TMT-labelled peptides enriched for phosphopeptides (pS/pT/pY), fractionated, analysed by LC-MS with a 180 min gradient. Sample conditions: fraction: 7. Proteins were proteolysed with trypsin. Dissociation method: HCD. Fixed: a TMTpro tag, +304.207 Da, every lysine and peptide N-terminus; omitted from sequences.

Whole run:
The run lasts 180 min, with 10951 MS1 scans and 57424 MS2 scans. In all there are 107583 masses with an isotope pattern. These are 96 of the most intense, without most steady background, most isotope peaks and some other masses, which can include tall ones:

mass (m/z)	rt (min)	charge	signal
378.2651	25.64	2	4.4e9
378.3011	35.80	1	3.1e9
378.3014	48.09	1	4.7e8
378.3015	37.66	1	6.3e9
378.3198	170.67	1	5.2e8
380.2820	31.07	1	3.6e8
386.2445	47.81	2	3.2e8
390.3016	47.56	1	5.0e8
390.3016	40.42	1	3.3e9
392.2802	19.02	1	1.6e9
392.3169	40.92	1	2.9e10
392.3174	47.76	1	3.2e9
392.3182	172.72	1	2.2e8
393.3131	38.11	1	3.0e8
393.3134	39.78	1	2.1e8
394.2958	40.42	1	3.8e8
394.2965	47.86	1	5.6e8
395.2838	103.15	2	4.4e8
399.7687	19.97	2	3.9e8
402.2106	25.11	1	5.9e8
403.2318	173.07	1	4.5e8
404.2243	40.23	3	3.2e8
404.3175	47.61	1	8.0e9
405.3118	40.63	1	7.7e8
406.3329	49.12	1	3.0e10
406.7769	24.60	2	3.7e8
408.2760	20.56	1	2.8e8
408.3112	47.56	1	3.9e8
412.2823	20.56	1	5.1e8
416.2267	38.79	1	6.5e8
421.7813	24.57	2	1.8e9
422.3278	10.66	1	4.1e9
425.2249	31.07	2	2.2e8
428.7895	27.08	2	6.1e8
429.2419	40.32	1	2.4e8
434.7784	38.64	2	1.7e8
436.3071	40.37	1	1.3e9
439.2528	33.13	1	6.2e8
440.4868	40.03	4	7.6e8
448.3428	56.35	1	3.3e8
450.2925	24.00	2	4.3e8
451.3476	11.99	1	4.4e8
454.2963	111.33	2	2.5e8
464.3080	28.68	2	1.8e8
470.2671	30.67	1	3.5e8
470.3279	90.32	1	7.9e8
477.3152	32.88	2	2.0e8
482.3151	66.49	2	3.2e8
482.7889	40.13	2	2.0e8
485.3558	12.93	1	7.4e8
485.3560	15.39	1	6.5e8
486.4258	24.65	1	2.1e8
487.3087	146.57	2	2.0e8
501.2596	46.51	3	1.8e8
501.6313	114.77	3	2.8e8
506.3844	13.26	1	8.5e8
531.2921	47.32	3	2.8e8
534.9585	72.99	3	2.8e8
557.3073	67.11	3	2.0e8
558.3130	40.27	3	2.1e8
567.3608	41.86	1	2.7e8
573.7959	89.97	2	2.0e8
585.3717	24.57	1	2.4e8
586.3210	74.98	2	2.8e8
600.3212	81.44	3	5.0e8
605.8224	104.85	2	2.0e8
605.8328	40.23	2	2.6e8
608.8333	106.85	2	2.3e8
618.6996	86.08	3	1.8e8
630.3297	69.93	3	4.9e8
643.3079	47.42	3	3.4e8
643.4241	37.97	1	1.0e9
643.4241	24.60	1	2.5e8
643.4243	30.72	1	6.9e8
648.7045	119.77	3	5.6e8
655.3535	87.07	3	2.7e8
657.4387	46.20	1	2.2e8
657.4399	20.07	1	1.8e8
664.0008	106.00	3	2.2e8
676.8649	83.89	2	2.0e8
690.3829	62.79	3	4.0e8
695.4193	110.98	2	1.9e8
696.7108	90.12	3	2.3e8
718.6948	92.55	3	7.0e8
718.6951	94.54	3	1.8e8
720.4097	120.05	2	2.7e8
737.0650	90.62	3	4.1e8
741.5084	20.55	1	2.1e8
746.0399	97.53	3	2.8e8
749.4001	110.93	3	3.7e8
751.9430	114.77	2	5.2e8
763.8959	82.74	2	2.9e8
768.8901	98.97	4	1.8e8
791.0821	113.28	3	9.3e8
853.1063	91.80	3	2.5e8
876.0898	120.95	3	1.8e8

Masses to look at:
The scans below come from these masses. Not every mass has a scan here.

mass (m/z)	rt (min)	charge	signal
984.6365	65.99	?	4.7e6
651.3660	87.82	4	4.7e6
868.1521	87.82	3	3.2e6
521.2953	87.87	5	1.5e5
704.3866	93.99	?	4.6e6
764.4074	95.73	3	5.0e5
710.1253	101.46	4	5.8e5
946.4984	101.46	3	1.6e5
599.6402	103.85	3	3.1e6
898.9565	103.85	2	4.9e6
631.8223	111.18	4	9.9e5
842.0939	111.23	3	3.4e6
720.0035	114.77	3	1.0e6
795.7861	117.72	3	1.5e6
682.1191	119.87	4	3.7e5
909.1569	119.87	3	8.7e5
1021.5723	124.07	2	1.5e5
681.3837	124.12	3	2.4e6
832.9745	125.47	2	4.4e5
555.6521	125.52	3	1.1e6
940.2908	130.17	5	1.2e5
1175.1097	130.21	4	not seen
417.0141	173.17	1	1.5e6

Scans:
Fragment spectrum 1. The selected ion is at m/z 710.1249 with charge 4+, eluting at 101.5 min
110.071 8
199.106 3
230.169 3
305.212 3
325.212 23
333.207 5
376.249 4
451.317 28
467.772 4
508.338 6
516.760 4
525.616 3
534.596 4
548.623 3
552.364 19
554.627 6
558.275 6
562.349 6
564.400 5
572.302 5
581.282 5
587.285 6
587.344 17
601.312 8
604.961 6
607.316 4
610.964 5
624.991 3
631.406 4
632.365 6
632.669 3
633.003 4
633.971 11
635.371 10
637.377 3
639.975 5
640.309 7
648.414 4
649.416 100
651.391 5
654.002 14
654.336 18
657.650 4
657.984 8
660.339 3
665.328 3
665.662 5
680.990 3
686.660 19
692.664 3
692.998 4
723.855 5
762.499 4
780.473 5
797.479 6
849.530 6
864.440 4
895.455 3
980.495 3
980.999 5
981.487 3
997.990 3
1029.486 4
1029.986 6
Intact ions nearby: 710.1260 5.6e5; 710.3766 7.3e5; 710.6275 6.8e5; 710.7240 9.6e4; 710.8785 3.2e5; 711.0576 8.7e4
Possible identities:
#1 AAAS(ph)PLHM(ox)LATHASASASLPTK (prob. 95%)
Fragment assignments: 110.071 [imm(H)], 199.106 [internal PT], 305.212 [whole tag], 325.212 [y3++], 376.249 [b1+], 451.317 [y1+], 467.772 [b7-H3PO4++], 516.760 [b7++], 534.596 [b12+++], 552.364 [y2+], 558.275 [b13+++], 587.285 [b14+++], 587.344 [b4-H3PO4+], 610.964 [b15+++], 631.406 [y3-H2O+], 639.975 [b16+++], 640.309 [b16+++ 13C], 649.416 [y3+], 692.664 [b18+++], 692.998 [b18+++ 13C], 723.855 [b11-H2O++], 762.499 [y4+], 797.479 [b6-H3PO4+], 849.530 [y5+], 895.455 [b6+], 1029.486 [b18-H2O++], 1029.986 [b18-H2O++ 13C]

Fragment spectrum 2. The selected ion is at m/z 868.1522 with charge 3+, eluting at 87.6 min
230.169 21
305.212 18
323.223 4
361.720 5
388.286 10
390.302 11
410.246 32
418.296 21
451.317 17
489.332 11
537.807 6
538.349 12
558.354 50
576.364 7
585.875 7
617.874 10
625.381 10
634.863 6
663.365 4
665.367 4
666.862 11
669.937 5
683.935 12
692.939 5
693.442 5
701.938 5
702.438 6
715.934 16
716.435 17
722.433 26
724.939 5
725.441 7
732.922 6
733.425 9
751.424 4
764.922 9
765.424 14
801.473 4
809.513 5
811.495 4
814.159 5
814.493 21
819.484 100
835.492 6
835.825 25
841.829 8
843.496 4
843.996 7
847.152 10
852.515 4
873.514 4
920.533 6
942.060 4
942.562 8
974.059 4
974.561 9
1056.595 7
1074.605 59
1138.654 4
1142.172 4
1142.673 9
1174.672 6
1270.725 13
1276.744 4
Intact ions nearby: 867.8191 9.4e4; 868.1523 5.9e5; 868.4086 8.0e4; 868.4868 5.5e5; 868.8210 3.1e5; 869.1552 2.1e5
Possible identities:
#1 LAS(ph)PM(ox)KPVPGTPPSSK (prob. 99%)
Fragment assignments: 305.212 [whole tag], 361.720 [y4++], 390.302 [a1+], 410.246 [y5++], 418.296 [b1+], 451.317 [y1+], 489.332 [b2+], 537.807 [y8++], 538.349 [y2+], 558.354 [b3-H3PO4+], 617.874 [b6-H3PO4++], 625.381 [y3+], 666.862 [b6++], 715.934 [b8-H3PO4++], 716.435 [b8-H3PO4++ 13C], 722.433 [y4+], 764.922 [b8++], 765.424 [b8++ 13C], 801.473 [y5-H2O+], 819.484 [y5+], 835.492 [precursor-H3PO4+++], 843.496 [b11-H3PO4++], 843.996 [b11-H3PO4++ 13C], 873.514 [internal PM(ox)KPV], 920.533 [y6+], 942.060 [y13-CH4SO++], 942.562 [y13-CH4SO++ 13C], 974.059 [y13++], 974.561 [y13++ 13C], 1056.595 [y8-H2O+], 1074.605 [y8+], 1270.725 [y10+]

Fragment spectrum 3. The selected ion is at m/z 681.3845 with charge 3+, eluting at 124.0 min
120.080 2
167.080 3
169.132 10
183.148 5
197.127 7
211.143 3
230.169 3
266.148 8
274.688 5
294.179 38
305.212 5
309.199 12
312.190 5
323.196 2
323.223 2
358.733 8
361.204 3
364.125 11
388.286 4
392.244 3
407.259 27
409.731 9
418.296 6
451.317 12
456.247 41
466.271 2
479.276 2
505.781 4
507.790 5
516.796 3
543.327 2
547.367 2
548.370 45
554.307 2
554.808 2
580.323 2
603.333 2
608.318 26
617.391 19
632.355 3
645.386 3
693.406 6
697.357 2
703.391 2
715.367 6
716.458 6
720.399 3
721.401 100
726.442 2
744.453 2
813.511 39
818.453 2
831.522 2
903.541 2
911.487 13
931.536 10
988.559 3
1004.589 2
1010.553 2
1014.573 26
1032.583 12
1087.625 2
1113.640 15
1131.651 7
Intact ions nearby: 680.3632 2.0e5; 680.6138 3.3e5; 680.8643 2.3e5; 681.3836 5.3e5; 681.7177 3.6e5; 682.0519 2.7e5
Possible identities:
#1 SSELPLTVPVS(ph)PK (prob. 99%)
Fragment assignments: 169.132 [internal VP-CO], 183.148 [internal LP-CO], 197.127 [internal VP], 211.143 [internal LP], 274.688 [y2++], 294.179 [internal PLT-H2O], 305.212 [whole tag], 309.199 [y3-H3PO4++], 312.190 [internal PLT], 358.733 [y4-H3PO4++], 364.125 [internal PVS(ph)], 392.244 [b1+], 407.259 [y5-H3PO4++], 451.317 [y1+], 456.247 [y5++], 479.276 [b2+], 505.781 [y6++], 548.370 [y2+], 580.323 [a3+], 608.318 [b3+], 617.391 [y3-H3PO4+], 693.406 [a4+], 697.357 [y3-H2O+], 703.391 [b4-H2O+], 715.367 [y3+], 716.458 [y4-H3PO4+], 721.401 [b4+], 813.511 [y5-H3PO4+], 818.453 [b5+], 903.541 [a6+], 911.487 [y5+], 931.536 [b6+], 1004.589 [a7+], 1010.553 [y6+], 1014.573 [b7-H2O+], 1032.583 [b7+], 1113.640 [b8-H2O+], 1131.651 [b8+]

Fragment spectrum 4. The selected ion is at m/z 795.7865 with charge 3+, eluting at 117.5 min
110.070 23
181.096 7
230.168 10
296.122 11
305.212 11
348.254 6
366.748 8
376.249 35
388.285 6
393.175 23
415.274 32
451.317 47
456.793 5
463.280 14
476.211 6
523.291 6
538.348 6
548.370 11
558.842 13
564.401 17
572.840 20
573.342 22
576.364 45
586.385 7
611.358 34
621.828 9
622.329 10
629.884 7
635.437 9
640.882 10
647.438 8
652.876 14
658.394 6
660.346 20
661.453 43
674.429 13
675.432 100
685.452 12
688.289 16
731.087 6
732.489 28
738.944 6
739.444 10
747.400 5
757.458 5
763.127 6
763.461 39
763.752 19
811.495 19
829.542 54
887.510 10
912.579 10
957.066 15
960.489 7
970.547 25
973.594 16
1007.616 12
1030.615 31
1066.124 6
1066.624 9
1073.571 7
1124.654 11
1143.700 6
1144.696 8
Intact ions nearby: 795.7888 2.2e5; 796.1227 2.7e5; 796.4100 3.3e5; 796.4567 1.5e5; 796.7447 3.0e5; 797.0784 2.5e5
Possible identities:
#1 APLVGS(ph)PVHLGPSQPLK (prob. 98%)
Fragment assignments: 110.070 [imm(H)], 305.212 [whole tag], 348.254 [a1+], 376.249 [b1+], 451.317 [y1+], 564.401 [y2+], 572.840 [b9-H3PO4++], 573.342 [b9-H3PO4++ 13C], 586.385 [b3+], 621.828 [b9++], 622.329 [b9++ 13C], 640.882 [y9++], 661.453 [y3+], 685.452 [b4+], 738.944 [y11++], 739.444 [y11++ 13C], 763.127 [precursor-H3PO4+++], 811.495 [b6-H3PO4+], 973.594 [y6+], 1007.616 [b8-H3PO4+], 1030.615 [y7+], 1143.700 [y8+], 1144.696 [y8+ 13C]

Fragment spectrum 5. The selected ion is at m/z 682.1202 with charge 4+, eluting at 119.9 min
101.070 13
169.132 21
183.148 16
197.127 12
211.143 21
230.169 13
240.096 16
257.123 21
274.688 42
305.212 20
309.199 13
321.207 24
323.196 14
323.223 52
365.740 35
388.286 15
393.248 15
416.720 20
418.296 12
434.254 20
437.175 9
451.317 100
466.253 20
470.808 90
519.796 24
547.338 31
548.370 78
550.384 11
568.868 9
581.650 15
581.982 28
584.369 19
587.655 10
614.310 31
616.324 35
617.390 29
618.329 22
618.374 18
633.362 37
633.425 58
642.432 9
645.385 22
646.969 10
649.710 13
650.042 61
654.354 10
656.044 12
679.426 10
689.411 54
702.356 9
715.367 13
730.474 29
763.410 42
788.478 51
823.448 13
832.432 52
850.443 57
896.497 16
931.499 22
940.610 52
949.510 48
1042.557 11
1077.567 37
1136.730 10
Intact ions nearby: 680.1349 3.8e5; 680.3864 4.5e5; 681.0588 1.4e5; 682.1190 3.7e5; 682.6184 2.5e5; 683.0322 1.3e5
Possible identities:
#1 ELSESVQQQSAPVPLIS(ph)PK (prob. 99%)
Fragment assignments: 101.070 [imm(Q)], 169.132 [internal PV-CO], 183.148 [internal PL-CO], 197.127 [internal PV], 211.143 [internal PL], 257.123 [internal QQ], 274.688 [y2++], 305.212 [whole tag], 309.199 [y3-H3PO4++], 365.740 [y4-H3PO4++], 434.254 [b1+], 451.317 [y1+], 470.808 [y6-H3PO4++], 519.796 [y6++], 547.338 [b2+], 548.370 [y2+], 568.868 [y8-H3PO4++], 617.390 [y3-H3PO4+], 715.367 [y3+], 730.474 [y4-H3PO4+], 763.410 [b4+], 832.432 [b5-H2O+], 850.443 [b5+], 931.499 [b6-H2O+], 940.610 [y6-H3PO4+], 949.510 [b6+], 1077.567 [b7+], 1136.730 [y8-H3PO4+]

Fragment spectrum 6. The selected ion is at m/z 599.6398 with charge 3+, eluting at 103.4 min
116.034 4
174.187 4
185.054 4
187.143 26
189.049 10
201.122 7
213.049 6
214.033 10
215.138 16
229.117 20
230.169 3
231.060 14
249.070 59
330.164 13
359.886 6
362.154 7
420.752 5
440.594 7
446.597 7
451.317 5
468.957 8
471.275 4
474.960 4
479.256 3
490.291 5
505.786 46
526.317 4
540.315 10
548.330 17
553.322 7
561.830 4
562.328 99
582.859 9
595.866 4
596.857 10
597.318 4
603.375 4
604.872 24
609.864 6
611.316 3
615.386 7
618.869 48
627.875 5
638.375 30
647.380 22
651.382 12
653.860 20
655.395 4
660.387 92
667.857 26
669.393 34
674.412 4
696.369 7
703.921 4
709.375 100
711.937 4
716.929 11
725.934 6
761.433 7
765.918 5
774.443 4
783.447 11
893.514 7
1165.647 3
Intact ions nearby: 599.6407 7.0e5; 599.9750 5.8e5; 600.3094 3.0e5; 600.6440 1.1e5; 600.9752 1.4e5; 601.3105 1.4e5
Possible identities:
#1 GPRPQTS(ph)LLTLDD (prob. 95%)
Fragment assignments: 116.034 [y1-H2O+], 187.143 [internal LT-CO], 201.122 [internal LD-CO], 215.138 [internal LT], 229.117 [internal LD], 231.060 [y2-H2O+], 249.070 [y2+], 330.164 [internal TLD], 362.154 [y3+], 420.752 [b5++], 471.275 [b6++], 505.786 [b7-H3PO4++], 562.328 [b8-H3PO4++], 611.316 [b8++], 615.386 [b3+], 618.869 [b9-H3PO4++], 667.857 [b9++], 669.393 [b10-H3PO4++], 709.375 [b10-H2O++], 725.934 [b11-H3PO4++], 765.918 [b11-H2O++], 783.447 [b12-H3PO4++]

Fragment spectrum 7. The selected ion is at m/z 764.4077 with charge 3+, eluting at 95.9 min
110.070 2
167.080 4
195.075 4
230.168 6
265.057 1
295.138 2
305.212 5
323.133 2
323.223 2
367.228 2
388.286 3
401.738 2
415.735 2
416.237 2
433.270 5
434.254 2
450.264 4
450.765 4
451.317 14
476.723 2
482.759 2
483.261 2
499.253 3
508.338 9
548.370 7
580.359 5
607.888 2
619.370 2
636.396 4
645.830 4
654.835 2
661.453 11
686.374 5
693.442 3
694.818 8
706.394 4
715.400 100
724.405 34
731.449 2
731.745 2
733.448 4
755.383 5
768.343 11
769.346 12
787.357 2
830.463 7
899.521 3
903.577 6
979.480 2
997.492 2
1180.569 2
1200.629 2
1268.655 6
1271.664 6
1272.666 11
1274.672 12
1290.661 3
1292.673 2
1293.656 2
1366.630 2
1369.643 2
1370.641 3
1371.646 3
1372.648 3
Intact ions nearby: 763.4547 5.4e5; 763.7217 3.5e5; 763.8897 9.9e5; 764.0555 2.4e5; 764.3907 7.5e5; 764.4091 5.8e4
Possible identities:
#1 SRSTT(ph)ELNDPLIEK (prob. 20%)
#2 SRS(ph)TTELNDPLIEK (prob. 15%)
#3 S(ph)RSTTELNDPLIEK (prob. 10%)
#4 SRST(ph)TELNDPLIEK (prob. 10%)
#5 another sequence or form (prob. 45%)
The peaks do not settle the modification site.
Fragment assignments (best match): 305.212 [whole tag], 451.317 [y1+], 580.359 [y2+], 645.830 [b9-H3PO4++], 693.442 [y3+], 694.818 [b9++], 731.745 [precursor-H3PO4+++], 903.577 [y5+], 1290.661 [b9-H3PO4+]

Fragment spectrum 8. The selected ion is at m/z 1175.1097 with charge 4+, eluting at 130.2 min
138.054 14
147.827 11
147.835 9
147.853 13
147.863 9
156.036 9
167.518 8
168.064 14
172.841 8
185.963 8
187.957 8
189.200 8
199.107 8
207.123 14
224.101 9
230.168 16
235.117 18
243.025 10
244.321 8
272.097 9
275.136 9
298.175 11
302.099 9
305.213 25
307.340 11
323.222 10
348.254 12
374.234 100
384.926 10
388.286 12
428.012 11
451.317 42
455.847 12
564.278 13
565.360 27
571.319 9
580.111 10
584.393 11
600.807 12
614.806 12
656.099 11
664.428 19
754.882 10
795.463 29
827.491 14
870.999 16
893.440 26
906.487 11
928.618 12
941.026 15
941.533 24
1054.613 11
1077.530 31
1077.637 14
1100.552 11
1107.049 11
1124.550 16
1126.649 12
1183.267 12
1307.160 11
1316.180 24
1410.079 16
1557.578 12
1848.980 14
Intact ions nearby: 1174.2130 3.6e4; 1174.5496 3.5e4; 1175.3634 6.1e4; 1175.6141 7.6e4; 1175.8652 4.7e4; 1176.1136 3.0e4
Possible identities:
#1 S(ph)PPVQPHTPVTISLGTAPSLQNNQPVEFNHAINYVNK (prob. 90%)
Fragment assignments: 298.175 [internal TPV], 305.213 [whole tag], 451.317 [y1+], 564.278 [b7++], 565.360 [y2+], 614.806 [b8++], 664.428 [y3+], 795.463 [b5-H3PO4+], 827.491 [y4+], 870.999 [b14-H3PO4++], 893.440 [b5+], 941.533 [y5+], 1054.613 [y6+], 1307.160 [y20-NH3++], 1848.980 [y13+]

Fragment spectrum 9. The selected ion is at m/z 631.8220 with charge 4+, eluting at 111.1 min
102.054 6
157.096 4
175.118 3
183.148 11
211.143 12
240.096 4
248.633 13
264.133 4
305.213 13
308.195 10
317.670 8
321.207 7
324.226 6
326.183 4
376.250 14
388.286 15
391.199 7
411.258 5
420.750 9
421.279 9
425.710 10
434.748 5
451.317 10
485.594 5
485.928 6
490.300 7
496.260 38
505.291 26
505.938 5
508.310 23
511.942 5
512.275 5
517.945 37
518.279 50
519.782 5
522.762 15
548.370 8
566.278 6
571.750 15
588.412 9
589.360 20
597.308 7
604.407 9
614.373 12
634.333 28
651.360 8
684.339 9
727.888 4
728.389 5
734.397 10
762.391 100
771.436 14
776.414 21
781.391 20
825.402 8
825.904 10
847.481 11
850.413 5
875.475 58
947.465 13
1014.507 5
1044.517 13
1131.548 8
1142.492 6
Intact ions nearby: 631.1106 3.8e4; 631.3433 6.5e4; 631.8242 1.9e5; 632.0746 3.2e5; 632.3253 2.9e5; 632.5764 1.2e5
Possible identities:
#1 AEEQLPPLLSPPS(ph)PSTPHSR (prob. 99%)
Fragment assignments: 102.054 [imm(E)], 175.118 [y1+], 183.148 [internal LP-CO], 211.143 [internal LP], 248.633 [y4++], 305.213 [whole tag], 308.195 [internal LPP], 324.226 [internal PLL], 376.250 [b1+], 391.199 [y7++], 411.258 [internal PLLS], 421.279 [internal LPPL], 425.710 [y8-H3PO4++], 496.260 [y4+], 505.291 [b2+], 508.310 [internal PPLLS], 522.762 [y10-H3PO4++], 566.278 [y11-H3PO4++], 571.750 [y10++], 597.308 [y5+], 634.333 [b3+], 684.339 [y6+], 727.888 [y14-H3PO4++], 728.389 [y14-H3PO4++ 13C], 734.397 [a4+], 762.391 [b4+], 776.414 [y15-H3PO4++], 781.391 [y7+], 825.402 [y15++], 825.904 [y15++ 13C], 847.481 [a5+], 850.413 [y8-H3PO4+], 875.475 [b5+], 947.465 [y9-H3PO4+], 1044.517 [y10-H3PO4+], 1131.548 [y11-H3PO4+], 1142.492 [y10+]

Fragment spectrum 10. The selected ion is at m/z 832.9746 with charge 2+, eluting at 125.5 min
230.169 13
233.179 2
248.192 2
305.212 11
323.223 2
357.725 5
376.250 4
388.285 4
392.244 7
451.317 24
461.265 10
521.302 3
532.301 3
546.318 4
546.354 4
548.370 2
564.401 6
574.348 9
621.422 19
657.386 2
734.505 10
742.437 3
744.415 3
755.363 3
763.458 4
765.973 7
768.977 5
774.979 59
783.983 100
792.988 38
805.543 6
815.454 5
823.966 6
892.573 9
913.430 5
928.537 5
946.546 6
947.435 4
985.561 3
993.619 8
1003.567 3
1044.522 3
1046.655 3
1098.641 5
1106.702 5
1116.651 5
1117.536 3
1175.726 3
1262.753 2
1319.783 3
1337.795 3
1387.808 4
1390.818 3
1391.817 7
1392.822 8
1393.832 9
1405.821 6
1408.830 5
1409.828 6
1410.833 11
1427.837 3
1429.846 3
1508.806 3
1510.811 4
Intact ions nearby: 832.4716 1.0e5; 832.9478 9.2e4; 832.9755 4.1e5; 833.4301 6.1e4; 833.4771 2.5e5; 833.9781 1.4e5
Possible identities:
#1 SS(ph)ITSALGLK (prob. 95%)
Fragment assignments: 305.212 [whole tag], 392.244 [b1+], 451.317 [y1+], 461.265 [b2-H3PO4+], 564.401 [y2+], 574.348 [b3-H3PO4+], 621.422 [y3+], 734.505 [y4+], 755.363 [b4-H2O+], 783.983 [precursor-H3PO4++], 805.543 [y5+], 823.966 [precursor-H2O++], 892.573 [y6+], 913.430 [b6-H2O+], 946.546 [b7-H3PO4+], 993.619 [y7+], 1003.567 [b8-H3PO4+], 1044.522 [b7+], 1106.702 [y8+], 1116.651 [b9-H3PO4+], 1175.726 [y9-H3PO4+]

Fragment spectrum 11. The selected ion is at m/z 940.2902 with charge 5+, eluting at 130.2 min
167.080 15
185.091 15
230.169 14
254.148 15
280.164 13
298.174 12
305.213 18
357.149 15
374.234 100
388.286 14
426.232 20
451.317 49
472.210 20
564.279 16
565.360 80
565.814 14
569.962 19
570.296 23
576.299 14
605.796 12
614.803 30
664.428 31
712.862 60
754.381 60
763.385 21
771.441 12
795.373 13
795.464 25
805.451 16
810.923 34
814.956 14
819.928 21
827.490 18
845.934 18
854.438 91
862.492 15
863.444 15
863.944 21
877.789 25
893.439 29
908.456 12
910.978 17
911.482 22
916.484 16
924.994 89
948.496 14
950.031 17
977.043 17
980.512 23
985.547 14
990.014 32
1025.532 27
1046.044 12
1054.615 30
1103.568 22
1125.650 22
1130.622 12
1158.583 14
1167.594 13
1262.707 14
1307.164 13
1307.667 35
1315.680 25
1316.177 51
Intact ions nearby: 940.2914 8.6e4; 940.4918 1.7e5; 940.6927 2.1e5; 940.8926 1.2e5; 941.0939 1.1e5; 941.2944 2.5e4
The same neutral mass as scan 8, in a different charge state and at about the same time. The peaks in common include that scan's b5+, b7++, b8++, y1+, y2+, y3+, y4+ and y6+.
Possible identities:
#1 S(ph)PPVQPHTPVTISLGTAPSLQNNQPVEFNHAINYVNK (prob. 99%)
Fragment assignments: 167.080 [internal PS-H2O], 185.091 [internal PS], 280.164 [internal TPV-H2O], 298.174 [internal TPV], 305.213 [whole tag], 357.149 [internal QNN], 426.232 [internal PSLQ], 451.317 [y1+], 472.210 [b1+], 564.279 [b7++], 565.360 [y2+], 565.814 [b8-H3PO4++], 605.796 [b8-H2O++], 614.803 [b8++], 664.428 [y3+], 712.862 [b10++], 754.381 [b11-H2O++], 763.385 [b11++], 795.464 [b5-H3PO4+], 810.923 [b12-H2O++], 819.928 [b12++], 827.490 [y4+], 854.438 [b13-H2O++], 863.444 [b13++], 863.944 [b13++ 13C], 893.439 [b5+], 910.978 [b14-H2O++], 911.482 [b14-H2O++ 13C], 916.484 [y13-NH3++], 924.994 [y13++], 948.496 [b15++], 950.031 [b16-H3PO4++], 980.512 [y14-NH3++], 985.547 [b17-H3PO4++], 990.014 [b16-H2O++], 1025.532 [b17-H2O++], 1046.044 [y15++], 1054.615 [y6+], 1125.650 [y7+], 1130.622 [b8-H3PO4+], 1158.583 [y17-NH3++], 1262.707 [y8+], 1307.164 [y20-NH3++], 1307.667 [y20-NH3++ 13C], 1315.680 [y20++], 1316.177 [y20++ 13C]

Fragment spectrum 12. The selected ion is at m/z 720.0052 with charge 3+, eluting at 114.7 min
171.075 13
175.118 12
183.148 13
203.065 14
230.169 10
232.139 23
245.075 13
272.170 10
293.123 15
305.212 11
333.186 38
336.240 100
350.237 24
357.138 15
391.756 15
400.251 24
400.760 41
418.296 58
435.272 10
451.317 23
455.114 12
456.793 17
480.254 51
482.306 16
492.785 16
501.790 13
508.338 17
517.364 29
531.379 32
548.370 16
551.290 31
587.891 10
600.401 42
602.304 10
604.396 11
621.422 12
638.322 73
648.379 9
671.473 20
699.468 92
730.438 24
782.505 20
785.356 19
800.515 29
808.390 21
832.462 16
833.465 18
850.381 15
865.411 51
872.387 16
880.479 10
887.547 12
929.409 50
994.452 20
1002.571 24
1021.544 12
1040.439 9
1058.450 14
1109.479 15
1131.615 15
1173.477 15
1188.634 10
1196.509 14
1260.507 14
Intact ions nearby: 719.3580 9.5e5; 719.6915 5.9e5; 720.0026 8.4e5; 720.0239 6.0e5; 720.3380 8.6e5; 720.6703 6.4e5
Possible identities:
#1 LLS(ph)VTSDEGSM(ox)SAFTGR (prob. 99%)
Fragment assignments: 175.118 [y1+], 203.065 [internal SD], 232.139 [y2+], 245.075 [internal DE], 305.212 [whole tag], 333.186 [y3+], 418.296 [b1+], 480.254 [y4+], 531.379 [b2+], 551.290 [y5+], 600.401 [b3-H3PO4+], 638.322 [y6+], 699.468 [b4-H3PO4+], 785.356 [y7+], 800.515 [b5-H3PO4+], 808.390 [y8-CH4SO+], 865.411 [y9-CH4SO+], 872.387 [y8+], 880.479 [b5-H2O+], 887.547 [b6-H3PO4+], 929.409 [y9+], 994.452 [y10-CH4SO+], 1002.571 [b7-H3PO4+], 1040.439 [y10-H2O+], 1058.450 [y10+], 1109.479 [y11-CH4SO+], 1131.615 [b8-H3PO4+], 1173.477 [y11+], 1188.634 [b9-H3PO4+], 1196.509 [y12-CH4SO+], 1260.507 [y12+]

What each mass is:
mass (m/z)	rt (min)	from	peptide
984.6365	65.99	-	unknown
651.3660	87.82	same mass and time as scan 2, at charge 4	LAS(ph)PM(ox)KPVPGTPPSSK
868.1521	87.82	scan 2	LAS(ph)PM(ox)KPVPGTPPSSK
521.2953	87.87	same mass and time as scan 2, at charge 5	LAS(ph)PM(ox)KPVPGTPPSSK
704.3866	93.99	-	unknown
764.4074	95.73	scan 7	SRSTT(ph)ELNDPLIEK (only a guess)
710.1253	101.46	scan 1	AAAS(ph)PLHM(ox)LATHASASASLPTK
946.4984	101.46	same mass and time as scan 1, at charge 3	AAAS(ph)PLHM(ox)LATHASASASLPTK
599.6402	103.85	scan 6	GPRPQTS(ph)LLTLDD
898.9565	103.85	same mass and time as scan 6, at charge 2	GPRPQTS(ph)LLTLDD
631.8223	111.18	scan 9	AEEQLPPLLSPPS(ph)PSTPHSR
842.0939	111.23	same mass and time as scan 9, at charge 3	AEEQLPPLLSPPS(ph)PSTPHSR
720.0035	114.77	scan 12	LLS(ph)VTSDEGSM(ox)SAFTGR
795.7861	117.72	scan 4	APLVGS(ph)PVHLGPSQPLK
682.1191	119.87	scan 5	ELSESVQQQSAPVPLIS(ph)PK
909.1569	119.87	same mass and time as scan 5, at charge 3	ELSESVQQQSAPVPLIS(ph)PK
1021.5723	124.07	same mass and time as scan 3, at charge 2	SSELPLTVPVS(ph)PK
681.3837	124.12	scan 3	SSELPLTVPVS(ph)PK
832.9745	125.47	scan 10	SS(ph)ITSALGLK
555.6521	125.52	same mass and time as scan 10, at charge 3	SS(ph)ITSALGLK
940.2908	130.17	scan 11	S(ph)PPVQPHTPVTISLGTAPSLQNNQPVEFNHAINYVNK
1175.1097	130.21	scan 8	S(ph)PPVQPHTPVTISLGTAPSLQNNQPVEFNHAINYVNK
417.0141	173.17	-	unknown